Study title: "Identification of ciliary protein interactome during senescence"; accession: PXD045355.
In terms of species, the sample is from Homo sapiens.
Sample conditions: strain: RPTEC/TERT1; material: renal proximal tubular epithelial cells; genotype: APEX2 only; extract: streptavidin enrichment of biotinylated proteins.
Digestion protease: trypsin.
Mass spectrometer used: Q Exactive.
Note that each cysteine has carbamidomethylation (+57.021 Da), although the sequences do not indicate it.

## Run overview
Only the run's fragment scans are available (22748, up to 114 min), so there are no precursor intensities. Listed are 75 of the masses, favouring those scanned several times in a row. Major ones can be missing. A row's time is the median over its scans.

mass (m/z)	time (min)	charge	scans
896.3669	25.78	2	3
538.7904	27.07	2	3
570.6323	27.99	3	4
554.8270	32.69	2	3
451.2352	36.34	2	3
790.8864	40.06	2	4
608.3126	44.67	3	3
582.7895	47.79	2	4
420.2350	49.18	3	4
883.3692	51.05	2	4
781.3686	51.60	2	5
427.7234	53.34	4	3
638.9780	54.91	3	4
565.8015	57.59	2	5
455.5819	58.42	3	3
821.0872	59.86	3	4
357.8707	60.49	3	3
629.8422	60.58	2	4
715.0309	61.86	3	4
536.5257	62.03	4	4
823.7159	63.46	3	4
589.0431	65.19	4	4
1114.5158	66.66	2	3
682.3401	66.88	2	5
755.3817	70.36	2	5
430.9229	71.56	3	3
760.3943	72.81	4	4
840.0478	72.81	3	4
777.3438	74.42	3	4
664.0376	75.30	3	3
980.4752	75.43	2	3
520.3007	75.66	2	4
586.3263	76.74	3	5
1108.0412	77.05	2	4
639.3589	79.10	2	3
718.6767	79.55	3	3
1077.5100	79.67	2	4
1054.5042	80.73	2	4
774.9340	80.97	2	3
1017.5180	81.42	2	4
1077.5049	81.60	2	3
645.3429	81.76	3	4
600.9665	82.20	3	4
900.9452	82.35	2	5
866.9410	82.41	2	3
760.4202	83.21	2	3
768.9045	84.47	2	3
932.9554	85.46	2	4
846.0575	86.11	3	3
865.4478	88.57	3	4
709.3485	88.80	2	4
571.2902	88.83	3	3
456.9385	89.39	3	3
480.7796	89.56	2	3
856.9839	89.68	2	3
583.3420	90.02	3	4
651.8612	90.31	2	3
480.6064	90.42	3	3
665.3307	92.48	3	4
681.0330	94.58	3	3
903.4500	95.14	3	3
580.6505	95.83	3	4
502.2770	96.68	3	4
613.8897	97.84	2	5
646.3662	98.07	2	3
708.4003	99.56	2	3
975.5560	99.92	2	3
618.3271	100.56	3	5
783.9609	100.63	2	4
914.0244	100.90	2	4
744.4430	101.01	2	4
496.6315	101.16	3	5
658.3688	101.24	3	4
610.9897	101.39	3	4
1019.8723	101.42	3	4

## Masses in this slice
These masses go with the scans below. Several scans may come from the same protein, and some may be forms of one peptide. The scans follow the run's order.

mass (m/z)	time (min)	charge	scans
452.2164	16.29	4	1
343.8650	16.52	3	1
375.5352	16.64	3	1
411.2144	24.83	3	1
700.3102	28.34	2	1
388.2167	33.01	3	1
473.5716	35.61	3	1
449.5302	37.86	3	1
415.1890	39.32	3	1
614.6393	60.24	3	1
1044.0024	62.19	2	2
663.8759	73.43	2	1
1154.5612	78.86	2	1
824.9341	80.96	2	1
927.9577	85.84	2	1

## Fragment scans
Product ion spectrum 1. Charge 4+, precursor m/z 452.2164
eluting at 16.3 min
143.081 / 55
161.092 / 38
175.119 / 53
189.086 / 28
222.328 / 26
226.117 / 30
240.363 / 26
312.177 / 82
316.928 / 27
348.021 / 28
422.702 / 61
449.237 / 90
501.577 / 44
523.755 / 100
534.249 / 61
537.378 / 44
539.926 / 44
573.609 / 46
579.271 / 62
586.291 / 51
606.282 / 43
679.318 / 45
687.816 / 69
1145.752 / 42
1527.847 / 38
Ranked matches:
- STDKEAQGQQFHHHR, 99%
From: Protein FAM83G (FAM83G, A6ND36)
Ion assignments:
y8++ 523.755
y3 449.237
y2 312.177
y11++ 687.816
y9-NH3++ 579.271
y6-NH3++ 422.702
y1 175.119
y4 586.291
y14+++ 573.609
b12++ 679.318
y12+++ 501.577
y13+++ 539.926
a2 161.092
b2 189.086

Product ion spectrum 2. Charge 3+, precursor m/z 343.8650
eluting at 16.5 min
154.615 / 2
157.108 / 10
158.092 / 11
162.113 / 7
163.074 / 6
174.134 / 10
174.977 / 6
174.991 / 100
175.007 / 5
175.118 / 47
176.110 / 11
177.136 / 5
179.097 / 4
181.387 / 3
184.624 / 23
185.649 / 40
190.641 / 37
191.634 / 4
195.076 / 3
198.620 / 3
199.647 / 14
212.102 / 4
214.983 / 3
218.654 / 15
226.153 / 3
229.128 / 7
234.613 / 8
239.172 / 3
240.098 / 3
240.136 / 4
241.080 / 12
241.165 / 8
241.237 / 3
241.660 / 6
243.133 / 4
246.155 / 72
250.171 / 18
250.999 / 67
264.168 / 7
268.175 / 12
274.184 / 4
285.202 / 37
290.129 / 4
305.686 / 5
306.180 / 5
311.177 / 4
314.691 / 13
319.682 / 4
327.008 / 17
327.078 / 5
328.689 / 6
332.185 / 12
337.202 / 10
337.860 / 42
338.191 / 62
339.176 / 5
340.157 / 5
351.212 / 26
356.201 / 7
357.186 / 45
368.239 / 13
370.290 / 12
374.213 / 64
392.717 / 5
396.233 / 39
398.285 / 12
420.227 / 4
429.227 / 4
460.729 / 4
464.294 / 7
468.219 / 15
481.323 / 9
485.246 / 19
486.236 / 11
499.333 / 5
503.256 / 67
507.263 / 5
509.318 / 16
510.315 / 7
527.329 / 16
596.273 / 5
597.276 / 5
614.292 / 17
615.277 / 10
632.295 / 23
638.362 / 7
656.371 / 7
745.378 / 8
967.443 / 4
Ranked matches:
- RKLEEQAR, 99%
From: Src substrate cortactin (CTTN, Q14247)
Ion assignments:
y2 246.155
y4 503.256
y3 374.213
p-NH3+++ 338.191
y1 175.118
y3-NH3 357.186
p-H2O+++ 337.860
b3-H2O++ 190.641
b2 285.202
y5 632.295
y4-H2O 485.246
y5-H2O 614.292
b4-H2O 509.318
b4 527.329
b3++ 199.647
b3 398.285
a3 370.290
b2-NH3 268.175
y1-NH3 158.092
y5-NH3 615.277
y1-H2O 157.108
y6 745.378
b5 656.371
y2-NH3 229.128
y3-H2O 356.201
b4++ 264.168
b5-H2O 638.362
b5++ 328.689
b6++ 392.717
a4 499.333
b5-H2O++ 319.682
y3-NH3++ 179.097
LE internal 243.133

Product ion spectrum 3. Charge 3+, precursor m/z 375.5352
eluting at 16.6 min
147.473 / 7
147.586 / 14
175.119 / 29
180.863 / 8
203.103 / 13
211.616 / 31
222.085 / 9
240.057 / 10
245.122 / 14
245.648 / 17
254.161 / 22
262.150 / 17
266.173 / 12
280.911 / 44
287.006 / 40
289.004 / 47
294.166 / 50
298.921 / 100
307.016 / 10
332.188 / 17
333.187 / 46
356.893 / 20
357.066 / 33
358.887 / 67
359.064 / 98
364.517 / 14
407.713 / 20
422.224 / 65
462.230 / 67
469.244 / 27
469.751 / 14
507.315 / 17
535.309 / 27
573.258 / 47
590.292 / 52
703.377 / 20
Ranked matches:
- RHQLQEASR, 99%
From: Clustered mitochondria protein homolog (CLUH, O75153)
Ion assignments:
y4 462.230
b3 422.224
y5 590.292
b2 294.166
y5-NH3 573.258
y3 333.187
b3++ 211.616
y1 175.119
b4 535.309
y6 703.377
b5++ 332.188
a4 507.315
y2 262.150
b2++ 147.586
y2-NH3 245.122
b3-NH3++ 203.103
a2 266.173

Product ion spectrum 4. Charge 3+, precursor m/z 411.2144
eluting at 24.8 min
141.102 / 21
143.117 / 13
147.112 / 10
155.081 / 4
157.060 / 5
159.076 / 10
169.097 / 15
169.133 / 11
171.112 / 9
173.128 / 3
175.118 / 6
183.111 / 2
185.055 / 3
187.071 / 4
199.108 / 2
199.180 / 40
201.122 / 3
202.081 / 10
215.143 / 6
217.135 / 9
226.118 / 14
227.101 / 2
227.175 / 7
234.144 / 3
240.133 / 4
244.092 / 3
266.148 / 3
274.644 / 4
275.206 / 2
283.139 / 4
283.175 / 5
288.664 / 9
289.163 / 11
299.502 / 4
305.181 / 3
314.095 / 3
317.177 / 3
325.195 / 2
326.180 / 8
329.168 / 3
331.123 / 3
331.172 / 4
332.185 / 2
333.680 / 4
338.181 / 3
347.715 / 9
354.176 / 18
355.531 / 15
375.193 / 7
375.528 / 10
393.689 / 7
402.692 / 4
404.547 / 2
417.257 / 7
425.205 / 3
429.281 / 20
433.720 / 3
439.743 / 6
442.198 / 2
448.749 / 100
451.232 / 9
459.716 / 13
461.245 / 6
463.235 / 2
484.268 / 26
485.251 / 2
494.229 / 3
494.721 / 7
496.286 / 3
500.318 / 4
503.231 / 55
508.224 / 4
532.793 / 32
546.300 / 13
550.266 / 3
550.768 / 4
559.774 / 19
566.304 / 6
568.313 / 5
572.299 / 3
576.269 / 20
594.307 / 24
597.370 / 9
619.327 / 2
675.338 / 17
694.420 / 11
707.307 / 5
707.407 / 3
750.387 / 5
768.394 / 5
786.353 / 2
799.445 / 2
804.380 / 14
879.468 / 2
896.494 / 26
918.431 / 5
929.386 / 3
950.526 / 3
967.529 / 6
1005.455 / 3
Ranked matches:
- LLSNEEEKNR, 99%
From: Cyclin-G-associated kinase (GAK, O14976)
Ion assignments:
y8++ 503.231
a2 199.180
y9++ 559.774
y5 675.338
y6 804.380
y4 546.300
y7++ 459.716
y2 289.163
y3 417.257
b2 227.175
y8-NH3++ 494.721
y6-H2O++ 393.689
y1 175.118
y7 918.431
y9-H2O++ 550.768
y6++ 402.692
y8 1005.455
y5-H2O++ 329.168
y8-H2O++ 494.229
SNE internal 331.123
b8-H2O++ 463.235

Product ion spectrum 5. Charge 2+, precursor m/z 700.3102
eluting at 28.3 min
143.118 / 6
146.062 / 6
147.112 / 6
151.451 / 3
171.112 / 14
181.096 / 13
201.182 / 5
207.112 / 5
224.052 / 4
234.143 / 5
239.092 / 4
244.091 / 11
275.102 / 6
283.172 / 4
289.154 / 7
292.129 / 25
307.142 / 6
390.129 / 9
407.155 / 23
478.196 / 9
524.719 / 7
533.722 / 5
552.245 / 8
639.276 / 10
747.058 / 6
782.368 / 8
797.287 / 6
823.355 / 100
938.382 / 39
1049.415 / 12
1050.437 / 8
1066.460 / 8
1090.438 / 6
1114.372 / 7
Ranked matches:
- VAYQDPSSGCTSK, 99%
From: Ras and Rab interactor 1 (RIN1, Q13671)
Ion assignments:
y8 823.355
y9 938.382
YQ internal 292.129
YQD internal 407.155
b2 171.112
y10-NH3 1049.415
QD internal 244.091
y6 639.276
y4-NH3 478.196
y5 552.245
y10-H2O++ 524.719
a2 143.118
y1 147.112
y10++ 533.722
y2 234.143

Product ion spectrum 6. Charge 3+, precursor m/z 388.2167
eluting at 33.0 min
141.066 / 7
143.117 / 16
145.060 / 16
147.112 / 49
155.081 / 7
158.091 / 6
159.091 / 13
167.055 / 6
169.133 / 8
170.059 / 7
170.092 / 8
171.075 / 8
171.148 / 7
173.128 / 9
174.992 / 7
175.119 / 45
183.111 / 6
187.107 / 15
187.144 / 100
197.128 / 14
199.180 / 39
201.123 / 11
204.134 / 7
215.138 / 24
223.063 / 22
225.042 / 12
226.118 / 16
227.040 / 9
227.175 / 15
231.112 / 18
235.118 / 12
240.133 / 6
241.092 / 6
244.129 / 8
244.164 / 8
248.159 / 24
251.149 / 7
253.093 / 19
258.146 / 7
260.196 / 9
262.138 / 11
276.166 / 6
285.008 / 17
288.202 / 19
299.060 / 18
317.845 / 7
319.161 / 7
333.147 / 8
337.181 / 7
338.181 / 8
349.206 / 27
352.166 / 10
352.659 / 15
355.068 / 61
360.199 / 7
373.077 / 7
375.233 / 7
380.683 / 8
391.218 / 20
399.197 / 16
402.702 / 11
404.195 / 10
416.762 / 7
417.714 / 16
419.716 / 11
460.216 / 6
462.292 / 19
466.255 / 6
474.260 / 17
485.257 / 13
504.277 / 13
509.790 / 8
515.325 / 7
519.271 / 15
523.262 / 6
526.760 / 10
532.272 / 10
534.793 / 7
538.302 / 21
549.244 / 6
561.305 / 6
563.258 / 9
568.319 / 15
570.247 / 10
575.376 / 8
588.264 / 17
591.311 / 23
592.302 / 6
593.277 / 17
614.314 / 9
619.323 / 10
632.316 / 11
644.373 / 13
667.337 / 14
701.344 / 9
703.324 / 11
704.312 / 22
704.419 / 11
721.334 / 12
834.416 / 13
Ranked matches:
- SGADKEILTTK, 99%
From: Ankyrin repeat domain-containing protein 40 (ANKRD40, Q6AI12)
Ion assignments:
y1 147.112
y3 349.206
y2 248.159
y10++ 538.302
y4 462.292
b6 588.264
b2 145.060
y6 704.419
b6-H2O 570.247
b7 701.344
y5 575.376
y9++ 509.790
y7++ 416.762

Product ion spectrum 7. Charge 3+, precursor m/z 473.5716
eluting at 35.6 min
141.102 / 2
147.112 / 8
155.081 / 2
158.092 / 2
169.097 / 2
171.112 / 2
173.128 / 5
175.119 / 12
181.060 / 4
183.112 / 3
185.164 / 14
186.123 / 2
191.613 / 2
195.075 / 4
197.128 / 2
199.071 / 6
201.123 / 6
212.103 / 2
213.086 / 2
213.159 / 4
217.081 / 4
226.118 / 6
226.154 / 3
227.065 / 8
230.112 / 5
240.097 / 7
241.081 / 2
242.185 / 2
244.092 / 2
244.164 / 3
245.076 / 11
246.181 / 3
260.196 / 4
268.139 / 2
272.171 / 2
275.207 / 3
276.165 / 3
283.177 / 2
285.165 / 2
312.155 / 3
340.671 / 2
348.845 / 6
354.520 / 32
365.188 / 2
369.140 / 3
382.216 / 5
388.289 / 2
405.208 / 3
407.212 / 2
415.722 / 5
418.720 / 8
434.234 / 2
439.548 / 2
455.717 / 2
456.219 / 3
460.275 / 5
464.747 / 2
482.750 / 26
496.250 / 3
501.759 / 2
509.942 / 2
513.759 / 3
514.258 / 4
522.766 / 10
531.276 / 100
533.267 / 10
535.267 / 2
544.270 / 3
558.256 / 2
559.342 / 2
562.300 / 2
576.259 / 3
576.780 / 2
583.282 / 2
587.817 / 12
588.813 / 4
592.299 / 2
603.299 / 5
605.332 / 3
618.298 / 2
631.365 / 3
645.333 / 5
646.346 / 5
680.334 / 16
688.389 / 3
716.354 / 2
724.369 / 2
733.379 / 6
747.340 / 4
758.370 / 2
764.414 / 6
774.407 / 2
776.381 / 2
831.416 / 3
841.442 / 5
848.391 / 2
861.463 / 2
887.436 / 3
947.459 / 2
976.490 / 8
Ranked matches:
- EDLPQRPSSAYR, 99%
From: Protein TANC2 (TANC2, Q9HCD6)
Ion assignments:
y9++ 531.276
y9+++ 354.520
y8++ 482.750
y6 680.334
y10++ 587.817
y1 175.119
b2 245.076
y9-NH3++ 522.766
b7++ 418.720
b2-H2O 227.065
PQ internal 226.118
PQR internal 382.216
y11++ 645.333
a2 217.081
y4 496.250
y1-NH3 158.092
y6++ 340.671
y8-NH3 947.459
QR internal 285.165

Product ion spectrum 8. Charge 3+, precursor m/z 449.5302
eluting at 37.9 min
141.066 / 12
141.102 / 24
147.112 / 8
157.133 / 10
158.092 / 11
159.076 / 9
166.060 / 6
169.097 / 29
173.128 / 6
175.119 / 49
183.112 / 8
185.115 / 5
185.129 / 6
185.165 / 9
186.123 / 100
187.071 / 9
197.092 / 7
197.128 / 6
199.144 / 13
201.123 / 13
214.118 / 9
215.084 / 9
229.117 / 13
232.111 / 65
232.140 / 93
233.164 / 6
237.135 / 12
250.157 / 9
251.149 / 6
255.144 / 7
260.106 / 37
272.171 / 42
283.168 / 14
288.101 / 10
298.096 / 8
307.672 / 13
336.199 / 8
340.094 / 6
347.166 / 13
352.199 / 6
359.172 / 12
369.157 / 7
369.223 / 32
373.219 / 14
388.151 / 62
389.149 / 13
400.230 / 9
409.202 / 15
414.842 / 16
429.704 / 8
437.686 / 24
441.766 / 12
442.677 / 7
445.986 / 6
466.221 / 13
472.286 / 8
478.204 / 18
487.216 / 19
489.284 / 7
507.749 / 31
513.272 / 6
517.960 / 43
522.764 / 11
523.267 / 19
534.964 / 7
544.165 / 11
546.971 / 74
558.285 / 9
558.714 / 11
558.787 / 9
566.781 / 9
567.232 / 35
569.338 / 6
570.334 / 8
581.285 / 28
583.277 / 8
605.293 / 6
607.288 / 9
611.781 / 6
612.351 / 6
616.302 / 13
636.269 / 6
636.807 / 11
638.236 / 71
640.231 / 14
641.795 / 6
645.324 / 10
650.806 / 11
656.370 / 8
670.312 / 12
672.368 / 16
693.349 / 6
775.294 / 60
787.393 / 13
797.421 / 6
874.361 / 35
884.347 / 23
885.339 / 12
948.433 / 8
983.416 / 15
Ranked matches:
- NVCVVHCMDGR, 99%
From: Cyclin-G-associated kinase (GAK, O14976)
Ion assignments:
a2 186.123
y2 232.140
y5 638.236
y6++ 388.151
y6 775.294
y1 175.119
y7 874.361
y9++ 567.232
y7++ 437.686
y8++ 487.216
y4 478.204
y3 347.166
VCV internal 359.172
y1-NH3 158.092
HCMD internal 544.165
b2 214.118
VVH internal 336.199
b2-NH3 197.092

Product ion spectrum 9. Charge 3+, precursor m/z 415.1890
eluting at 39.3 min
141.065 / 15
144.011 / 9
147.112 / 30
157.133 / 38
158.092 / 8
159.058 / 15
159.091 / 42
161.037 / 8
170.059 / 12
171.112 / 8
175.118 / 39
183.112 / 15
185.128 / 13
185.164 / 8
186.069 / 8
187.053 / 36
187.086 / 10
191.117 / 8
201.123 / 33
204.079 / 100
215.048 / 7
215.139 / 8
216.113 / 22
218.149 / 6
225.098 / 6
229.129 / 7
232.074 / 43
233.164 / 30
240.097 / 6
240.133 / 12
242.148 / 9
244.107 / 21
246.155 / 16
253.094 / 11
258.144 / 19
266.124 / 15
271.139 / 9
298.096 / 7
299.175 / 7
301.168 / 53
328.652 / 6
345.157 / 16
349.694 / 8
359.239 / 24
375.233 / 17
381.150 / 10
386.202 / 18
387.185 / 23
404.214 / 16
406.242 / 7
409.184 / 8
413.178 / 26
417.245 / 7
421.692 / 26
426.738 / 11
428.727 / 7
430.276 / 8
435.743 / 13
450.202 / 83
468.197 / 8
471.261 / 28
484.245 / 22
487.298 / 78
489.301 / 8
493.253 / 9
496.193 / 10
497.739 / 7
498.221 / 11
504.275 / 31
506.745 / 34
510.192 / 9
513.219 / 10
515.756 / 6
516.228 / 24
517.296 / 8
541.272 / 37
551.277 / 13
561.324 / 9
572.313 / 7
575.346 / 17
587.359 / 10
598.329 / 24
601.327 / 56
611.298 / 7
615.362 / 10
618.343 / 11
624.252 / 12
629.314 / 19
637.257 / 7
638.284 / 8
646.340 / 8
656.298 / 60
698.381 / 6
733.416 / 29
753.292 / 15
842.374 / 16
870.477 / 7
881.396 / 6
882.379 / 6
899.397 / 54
Ranked matches:
- CALGWDHQEK, 99%
From: Src substrate cortactin (CTTN, Q14247)
Ion assignments:
a2 204.079
y7++ 450.202
y5 656.298
y7 899.397
b2 232.074
immonium W 159.091
y4 541.272
y8++ 506.745
y1 147.112
y6++ 421.692
y6-NH3++ 413.178
y3-NH3 387.185
y2-H2O 258.144
y3-H2O 386.202
y3 404.214
b3 345.157
y6 842.374
DHQ internal 381.150
GWDH internal 496.193
ALG internal 242.148
DHQE internal 510.192
y4++ 271.139
p-H2O+++ 409.184
y5-H2O 638.284
y8-H2O++ 497.739
y7-NH3 882.379
y5++ 328.652

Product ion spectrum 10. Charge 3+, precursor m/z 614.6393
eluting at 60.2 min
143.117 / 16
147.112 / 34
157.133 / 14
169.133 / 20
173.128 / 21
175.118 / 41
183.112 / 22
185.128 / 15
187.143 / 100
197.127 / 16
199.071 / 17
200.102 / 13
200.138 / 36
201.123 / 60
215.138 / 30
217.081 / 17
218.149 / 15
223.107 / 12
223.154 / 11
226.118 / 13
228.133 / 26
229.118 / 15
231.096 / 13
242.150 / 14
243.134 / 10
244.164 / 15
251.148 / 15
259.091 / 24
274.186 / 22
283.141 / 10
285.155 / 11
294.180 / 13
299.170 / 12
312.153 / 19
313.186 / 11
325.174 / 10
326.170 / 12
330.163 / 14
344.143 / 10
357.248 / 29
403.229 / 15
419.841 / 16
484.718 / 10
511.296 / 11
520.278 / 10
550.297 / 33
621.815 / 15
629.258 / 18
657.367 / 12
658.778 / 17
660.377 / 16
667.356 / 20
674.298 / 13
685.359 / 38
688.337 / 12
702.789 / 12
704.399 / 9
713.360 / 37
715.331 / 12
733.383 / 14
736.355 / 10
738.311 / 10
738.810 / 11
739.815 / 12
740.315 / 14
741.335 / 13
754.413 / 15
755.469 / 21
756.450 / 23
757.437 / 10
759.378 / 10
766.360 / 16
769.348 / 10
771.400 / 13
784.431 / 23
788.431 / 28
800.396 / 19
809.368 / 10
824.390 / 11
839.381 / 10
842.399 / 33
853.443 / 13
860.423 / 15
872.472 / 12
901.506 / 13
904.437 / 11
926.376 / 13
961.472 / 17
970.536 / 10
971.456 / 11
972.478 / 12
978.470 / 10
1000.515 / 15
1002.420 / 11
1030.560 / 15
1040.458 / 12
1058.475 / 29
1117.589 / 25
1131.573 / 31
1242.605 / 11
Ranked matches:
- RPSVASSVSEEYFEVR, 99%
From: Protein FAM83G (FAM83G, A6ND36)
Ion assignments:
y1 175.118
b7 685.359
y5 713.360
y6 842.399
y4 550.297
y8 1058.475
b8 784.431
y2 274.186
b7-H2O 667.356
y3 403.229
b10 1000.515
b9-H2O 853.443
a7 657.367
y8-H2O 1040.458
b5 511.296
y6-H2O 824.390
y7 971.456

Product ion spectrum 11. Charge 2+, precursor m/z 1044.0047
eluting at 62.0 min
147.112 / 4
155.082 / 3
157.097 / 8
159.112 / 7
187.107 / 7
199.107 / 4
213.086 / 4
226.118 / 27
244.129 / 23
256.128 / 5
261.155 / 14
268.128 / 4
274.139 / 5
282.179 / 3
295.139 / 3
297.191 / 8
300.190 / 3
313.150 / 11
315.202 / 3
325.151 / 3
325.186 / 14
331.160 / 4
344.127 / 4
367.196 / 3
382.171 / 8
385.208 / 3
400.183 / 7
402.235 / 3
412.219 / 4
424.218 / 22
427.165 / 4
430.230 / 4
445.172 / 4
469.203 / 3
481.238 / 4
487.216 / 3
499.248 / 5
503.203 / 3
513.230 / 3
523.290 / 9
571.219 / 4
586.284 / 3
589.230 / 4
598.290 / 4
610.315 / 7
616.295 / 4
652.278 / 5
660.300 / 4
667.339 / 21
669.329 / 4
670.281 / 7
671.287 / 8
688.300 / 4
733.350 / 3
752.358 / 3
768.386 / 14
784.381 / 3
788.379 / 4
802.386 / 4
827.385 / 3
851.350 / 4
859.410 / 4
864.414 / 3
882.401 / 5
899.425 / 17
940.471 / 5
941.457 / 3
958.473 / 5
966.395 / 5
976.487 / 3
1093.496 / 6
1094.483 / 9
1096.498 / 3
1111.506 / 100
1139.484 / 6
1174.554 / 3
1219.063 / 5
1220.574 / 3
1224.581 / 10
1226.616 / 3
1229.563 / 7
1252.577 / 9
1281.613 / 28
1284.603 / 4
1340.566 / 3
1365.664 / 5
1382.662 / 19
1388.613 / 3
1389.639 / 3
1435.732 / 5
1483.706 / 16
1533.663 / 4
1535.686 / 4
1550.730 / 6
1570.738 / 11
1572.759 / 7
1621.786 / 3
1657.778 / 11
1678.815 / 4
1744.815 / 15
Ranked matches:
- GVSVSSSTTGLPDMTGSVYNK, 99%
From: Ubiquitin-associated protein 2 (UBAP2, Q5T6F2)
Ion assignments:
y10 1111.506
y12 1281.613
b3-H2O 226.118
b3 244.129
y3 424.218
y6 667.339
y13 1382.662
y8 899.425
y14 1483.706
y17 1744.815
y2 261.155
y7 768.386
b4-H2O 325.186
y16 1657.778
y15 1570.738
y11 1224.581
y4 523.290
y10-NH3 1094.483
b2 157.097
y5 610.315
VS internal 187.107
VS-CO internal 159.112
y10-H2O 1093.496
SVS internal 274.139
b11-H2O 958.473
b6-H2O 499.248
y8-NH3 882.401
SVS-H2O internal 256.128
b9-H2O 788.379
b5 430.230
b5-H2O 412.219
PD internal 213.086
PDMTGS internal 589.230
y1 147.112
PDMT internal 445.172
PDM internal 344.127
b7-H2O 586.284
y14-H2O++ 733.350
a5 402.235
b11 976.487

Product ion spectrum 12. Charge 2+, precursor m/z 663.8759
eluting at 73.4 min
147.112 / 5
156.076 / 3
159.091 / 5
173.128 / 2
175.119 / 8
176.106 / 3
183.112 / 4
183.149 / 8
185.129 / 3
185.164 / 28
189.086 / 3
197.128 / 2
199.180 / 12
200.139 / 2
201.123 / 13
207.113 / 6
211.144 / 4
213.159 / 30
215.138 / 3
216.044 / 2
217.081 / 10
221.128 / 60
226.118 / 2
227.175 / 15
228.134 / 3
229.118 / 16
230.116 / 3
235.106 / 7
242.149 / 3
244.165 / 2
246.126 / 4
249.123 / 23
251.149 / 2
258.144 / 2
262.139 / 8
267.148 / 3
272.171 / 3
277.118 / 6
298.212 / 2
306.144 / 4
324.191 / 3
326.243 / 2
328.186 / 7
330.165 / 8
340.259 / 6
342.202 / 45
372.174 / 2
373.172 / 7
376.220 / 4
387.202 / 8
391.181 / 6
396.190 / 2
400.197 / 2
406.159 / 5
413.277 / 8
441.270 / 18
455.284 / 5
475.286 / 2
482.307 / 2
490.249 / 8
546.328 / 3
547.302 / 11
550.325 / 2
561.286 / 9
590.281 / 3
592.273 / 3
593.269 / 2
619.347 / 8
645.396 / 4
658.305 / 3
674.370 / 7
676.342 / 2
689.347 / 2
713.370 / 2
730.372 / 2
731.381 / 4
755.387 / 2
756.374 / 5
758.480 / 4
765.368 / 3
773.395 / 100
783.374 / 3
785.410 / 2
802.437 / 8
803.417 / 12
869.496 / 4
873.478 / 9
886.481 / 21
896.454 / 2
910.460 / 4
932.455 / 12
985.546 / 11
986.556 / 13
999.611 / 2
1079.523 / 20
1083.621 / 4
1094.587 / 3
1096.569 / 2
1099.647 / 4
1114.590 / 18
Ranked matches:
- LVEVIPEGAMLR, 99%
From: Threonylcarbamoyladenosine tRNA methylthiotransferase (CDKAL1, Q5VV42)
Ion assignments:
y7 773.395
b3 342.202
b2 213.159
a2 185.164
y8 886.481
y10 1114.590
b4 441.270
y9 M+1 986.556
y9 985.546
y5 547.302
y1 175.119
a4 413.277
y7++ 387.202
y6-NH3++ 330.165
VEV internal 328.186
y7-NH3 756.374
b3-H2O 324.191
y6 676.342
y10-H2O 1096.569
y7-H2O 755.387
Further peaks fit a co-eluting peptide: TFFEELAVEDK [z=2] - y1 147.112, b2 249.123, y2 262.139, y3 391.181, b3 396.190, y4 490.249, y5 561.286, y6 674.370, y7 803.417, y8 932.455, y9 1079.523

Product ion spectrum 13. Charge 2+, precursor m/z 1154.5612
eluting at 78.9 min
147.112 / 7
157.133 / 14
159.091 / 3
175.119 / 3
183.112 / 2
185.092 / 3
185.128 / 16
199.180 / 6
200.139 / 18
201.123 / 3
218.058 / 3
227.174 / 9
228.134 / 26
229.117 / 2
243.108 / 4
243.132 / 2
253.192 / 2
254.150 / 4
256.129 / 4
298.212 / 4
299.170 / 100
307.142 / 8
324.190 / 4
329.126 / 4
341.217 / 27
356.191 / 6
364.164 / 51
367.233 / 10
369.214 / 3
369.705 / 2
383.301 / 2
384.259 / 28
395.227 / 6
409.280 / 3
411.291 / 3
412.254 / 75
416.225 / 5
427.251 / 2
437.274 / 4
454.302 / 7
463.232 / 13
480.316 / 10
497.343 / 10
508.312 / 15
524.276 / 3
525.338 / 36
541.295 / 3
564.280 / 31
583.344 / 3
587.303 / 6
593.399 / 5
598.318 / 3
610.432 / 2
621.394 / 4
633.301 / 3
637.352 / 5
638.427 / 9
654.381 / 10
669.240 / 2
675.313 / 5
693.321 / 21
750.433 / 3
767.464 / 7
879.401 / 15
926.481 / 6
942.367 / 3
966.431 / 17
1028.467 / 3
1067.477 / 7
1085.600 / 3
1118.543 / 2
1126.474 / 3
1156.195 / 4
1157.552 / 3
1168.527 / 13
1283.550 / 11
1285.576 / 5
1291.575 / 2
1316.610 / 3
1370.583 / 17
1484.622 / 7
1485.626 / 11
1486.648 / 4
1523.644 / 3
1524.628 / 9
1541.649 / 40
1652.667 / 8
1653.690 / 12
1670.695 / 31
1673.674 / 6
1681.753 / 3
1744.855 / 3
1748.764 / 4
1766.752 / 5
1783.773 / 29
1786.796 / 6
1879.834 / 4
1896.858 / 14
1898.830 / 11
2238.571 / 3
Ranked matches:
- AINILLEGNSDTTSWETVGCK, 99%
From: Ubiquitin-associated protein 2 (UBAP2, Q5T6F2)
Ion assignments:
b3 299.170
b4 412.254
y3 364.164
y14 1541.649
b5 525.338
y5 564.280
y15 1670.695
y16 1783.773
a4 384.259
INI internal 341.217
IN internal 228.134
y6 693.321
IN-CO internal 200.139
y8 966.431
y12 1370.583
b2 185.128
y7 879.401
b5-NH3 508.312
a2 157.133
y17 1896.858
y4 463.232
y10 1168.527
y13 M+1 1485.626
y11 1283.550
a5 497.343
b6 638.427
y14-NH3 1524.628
IL internal 227.174
y15-H2O 1652.667
y2 307.142
y13 1484.622
y9 1067.477
INIL internal 454.302
y1 147.112
b7 767.464
b4-NH3 395.227
IL-CO internal 199.180
y16-NH3 1766.752
y6-H2O 675.313
y17-NH3 1879.834
b6-NH3 621.394
b7-NH3 750.433
GC internal 218.058
y14-H2O 1523.644
immonium W 159.091
TV internal 201.123
LE internal 243.132
TV-H2O internal 183.112

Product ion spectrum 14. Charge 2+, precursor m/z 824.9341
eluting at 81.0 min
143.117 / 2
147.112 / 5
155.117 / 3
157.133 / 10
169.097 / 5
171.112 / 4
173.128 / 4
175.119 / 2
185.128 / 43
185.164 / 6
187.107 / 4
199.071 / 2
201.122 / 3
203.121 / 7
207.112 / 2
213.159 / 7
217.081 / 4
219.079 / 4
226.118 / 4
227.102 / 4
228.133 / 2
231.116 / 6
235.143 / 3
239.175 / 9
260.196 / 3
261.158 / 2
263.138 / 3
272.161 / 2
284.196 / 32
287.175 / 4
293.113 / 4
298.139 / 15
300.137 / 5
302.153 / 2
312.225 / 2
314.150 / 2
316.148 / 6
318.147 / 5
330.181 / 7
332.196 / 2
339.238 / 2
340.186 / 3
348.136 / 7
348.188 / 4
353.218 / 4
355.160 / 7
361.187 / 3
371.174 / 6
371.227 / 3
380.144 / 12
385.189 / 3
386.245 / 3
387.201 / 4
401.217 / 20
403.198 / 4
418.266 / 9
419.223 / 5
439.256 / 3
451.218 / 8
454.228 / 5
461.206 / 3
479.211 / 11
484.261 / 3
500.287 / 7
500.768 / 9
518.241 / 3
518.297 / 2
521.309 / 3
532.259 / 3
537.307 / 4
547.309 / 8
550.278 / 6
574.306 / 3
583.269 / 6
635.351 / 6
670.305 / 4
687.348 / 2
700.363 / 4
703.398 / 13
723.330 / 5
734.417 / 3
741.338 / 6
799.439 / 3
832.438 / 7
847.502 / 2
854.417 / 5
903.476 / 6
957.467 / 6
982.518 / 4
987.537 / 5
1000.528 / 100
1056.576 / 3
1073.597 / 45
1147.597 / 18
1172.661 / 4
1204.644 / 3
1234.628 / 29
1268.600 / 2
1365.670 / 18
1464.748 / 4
Ranked matches:
- IAVMSFPAEGVESALK, 99%
From: Cyclin-G-associated kinase (GAK, O14976)
Ion assignments:
y10 1000.528
b2 185.128
b3 284.196
y12 1234.628
y11 1147.597
y13 1365.670
PAE internal 298.139
y7 703.398
a2 157.133
y10++ 500.768
y4 418.266
y5 547.309
PAEG internal 355.160
y8 832.438
VM-CO internal 203.121
VES internal 316.148
y9 903.476
PAEGVE internal 583.269
VM internal 231.116
PA internal 169.097
PAEGV internal 454.228
VMS internal 318.147
VMS-H2O internal 300.137
y1 147.112
ES internal 217.081
SFPA internal 403.198
AV internal 171.112
MS internal 219.079
y14 1464.748
y10-H2O 982.518
y2 260.196
b5-H2O 484.261
y11++ 574.306
AVM internal 302.153
SAL internal 272.161
AV-CO internal 143.117
ES-H2O internal 199.071

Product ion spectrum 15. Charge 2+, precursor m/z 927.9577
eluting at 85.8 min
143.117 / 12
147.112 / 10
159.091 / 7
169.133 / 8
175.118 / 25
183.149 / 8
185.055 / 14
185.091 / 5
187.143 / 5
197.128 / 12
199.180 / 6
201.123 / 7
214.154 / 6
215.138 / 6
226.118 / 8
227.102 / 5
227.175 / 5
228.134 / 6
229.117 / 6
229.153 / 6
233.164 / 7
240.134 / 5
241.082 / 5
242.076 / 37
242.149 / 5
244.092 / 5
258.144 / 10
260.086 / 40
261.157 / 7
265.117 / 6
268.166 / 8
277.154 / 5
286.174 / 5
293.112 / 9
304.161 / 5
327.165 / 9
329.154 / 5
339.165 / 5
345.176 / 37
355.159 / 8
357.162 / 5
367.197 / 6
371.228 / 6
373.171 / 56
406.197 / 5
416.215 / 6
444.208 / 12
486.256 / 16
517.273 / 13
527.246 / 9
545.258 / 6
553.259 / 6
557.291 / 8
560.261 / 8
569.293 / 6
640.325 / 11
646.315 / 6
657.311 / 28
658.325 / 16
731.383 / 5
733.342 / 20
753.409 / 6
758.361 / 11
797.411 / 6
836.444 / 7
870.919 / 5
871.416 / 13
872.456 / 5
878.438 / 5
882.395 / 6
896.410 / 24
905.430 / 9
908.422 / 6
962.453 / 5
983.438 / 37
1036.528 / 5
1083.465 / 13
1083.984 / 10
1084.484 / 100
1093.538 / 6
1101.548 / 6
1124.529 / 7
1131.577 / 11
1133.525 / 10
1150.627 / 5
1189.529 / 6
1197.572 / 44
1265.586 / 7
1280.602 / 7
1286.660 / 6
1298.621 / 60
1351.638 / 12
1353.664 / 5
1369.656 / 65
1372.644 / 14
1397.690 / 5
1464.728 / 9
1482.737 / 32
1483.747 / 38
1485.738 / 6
Ranked matches:
- DSGIIATLTSYSENVER, 99%
From: Protein TANC2 (TANC2, Q9HCD6)
Ion assignments:
y9 1084.484
y12 1369.656
y11 1298.621
b4 373.171
y10 1197.572
b3 260.086
y13 M+1 1483.747
a4 345.176
b3-H2O 242.076
y8 983.438
y13 1482.737
y1 175.118
y7 896.410
y6 733.342
b5 486.256
b2-H2O 185.055
y4 517.273
y12-H2O 1351.638
TL-H2O internal 197.128
b7-H2O 640.325
SGI internal 258.144
y13-H2O 1464.728
IAT-H2O internal 268.166
b6 557.291
b4-H2O 355.159
y11-H2O 1280.602
VE-CO internal 201.123
TL internal 215.138
SGII internal 371.228
b8-H2O 753.409
y5 646.315
II-CO internal 199.180
VE internal 229.117
IAT internal 286.174
II internal 227.175
y2 304.161
TL-CO internal 187.143
EN internal 244.092
SGI-H2O internal 240.134

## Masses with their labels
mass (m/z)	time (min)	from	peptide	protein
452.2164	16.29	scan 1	STDKEAQGQQFHHHR	FAM83G
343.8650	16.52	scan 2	RKLEEQAR	CTTN
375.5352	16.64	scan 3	RHQLQEASR	CLUH
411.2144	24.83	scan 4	LLSNEEEKNR	GAK
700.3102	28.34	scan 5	VAYQDPSSGCTSK	RIN1
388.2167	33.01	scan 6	SGADKEILTTK	ANKRD40
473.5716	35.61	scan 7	EDLPQRPSSAYR	TANC2
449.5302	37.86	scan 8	NVCVVHCMDGR	GAK
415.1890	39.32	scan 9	CALGWDHQEK	CTTN
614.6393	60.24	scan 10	RPSVASSVSEEYFEVR	FAM83G
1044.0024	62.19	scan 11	GVSVSSSTTGLPDMTGSVYNK	UBAP2
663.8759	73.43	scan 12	LVEVIPEGAMLR	CDKAL1
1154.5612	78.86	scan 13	AINILLEGNSDTTSWETVGCK	UBAP2
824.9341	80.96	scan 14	IAVMSFPAEGVESALK	GAK
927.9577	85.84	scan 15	DSGIIATLTSYSENVER	TANC2

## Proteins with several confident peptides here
- Scans 1 and 10: 2 peptides of Protein FAM83G (FAM83G, A6ND36). These scans cover residues 608-623 and 688-702 of its 823 residues.
- Scans 2 and 9: 2 peptides of Src substrate cortactin (CTTN, Q14247). These scans cover residues 246-255 and 389-396 of its 550 residues.
- Scans 4, 8 and 14: 3 peptides of Cyclin-G-associated kinase (GAK, O14976). These scans cover residues 71-80, 417-432 and 502-512 of its 1311 residues.
- Scans 7 and 15: 2 peptides of Protein TANC2 (TANC2, Q9HCD6). These scans cover residues 178-194 and 1695-1706 of its 1990 residues.
- Scans 11 and 13: 2 peptides of Ubiquitin-associated protein 2 (UBAP2, Q5T6F2). These scans cover residues 85-105 and 1002-1022 of its 1119 residues.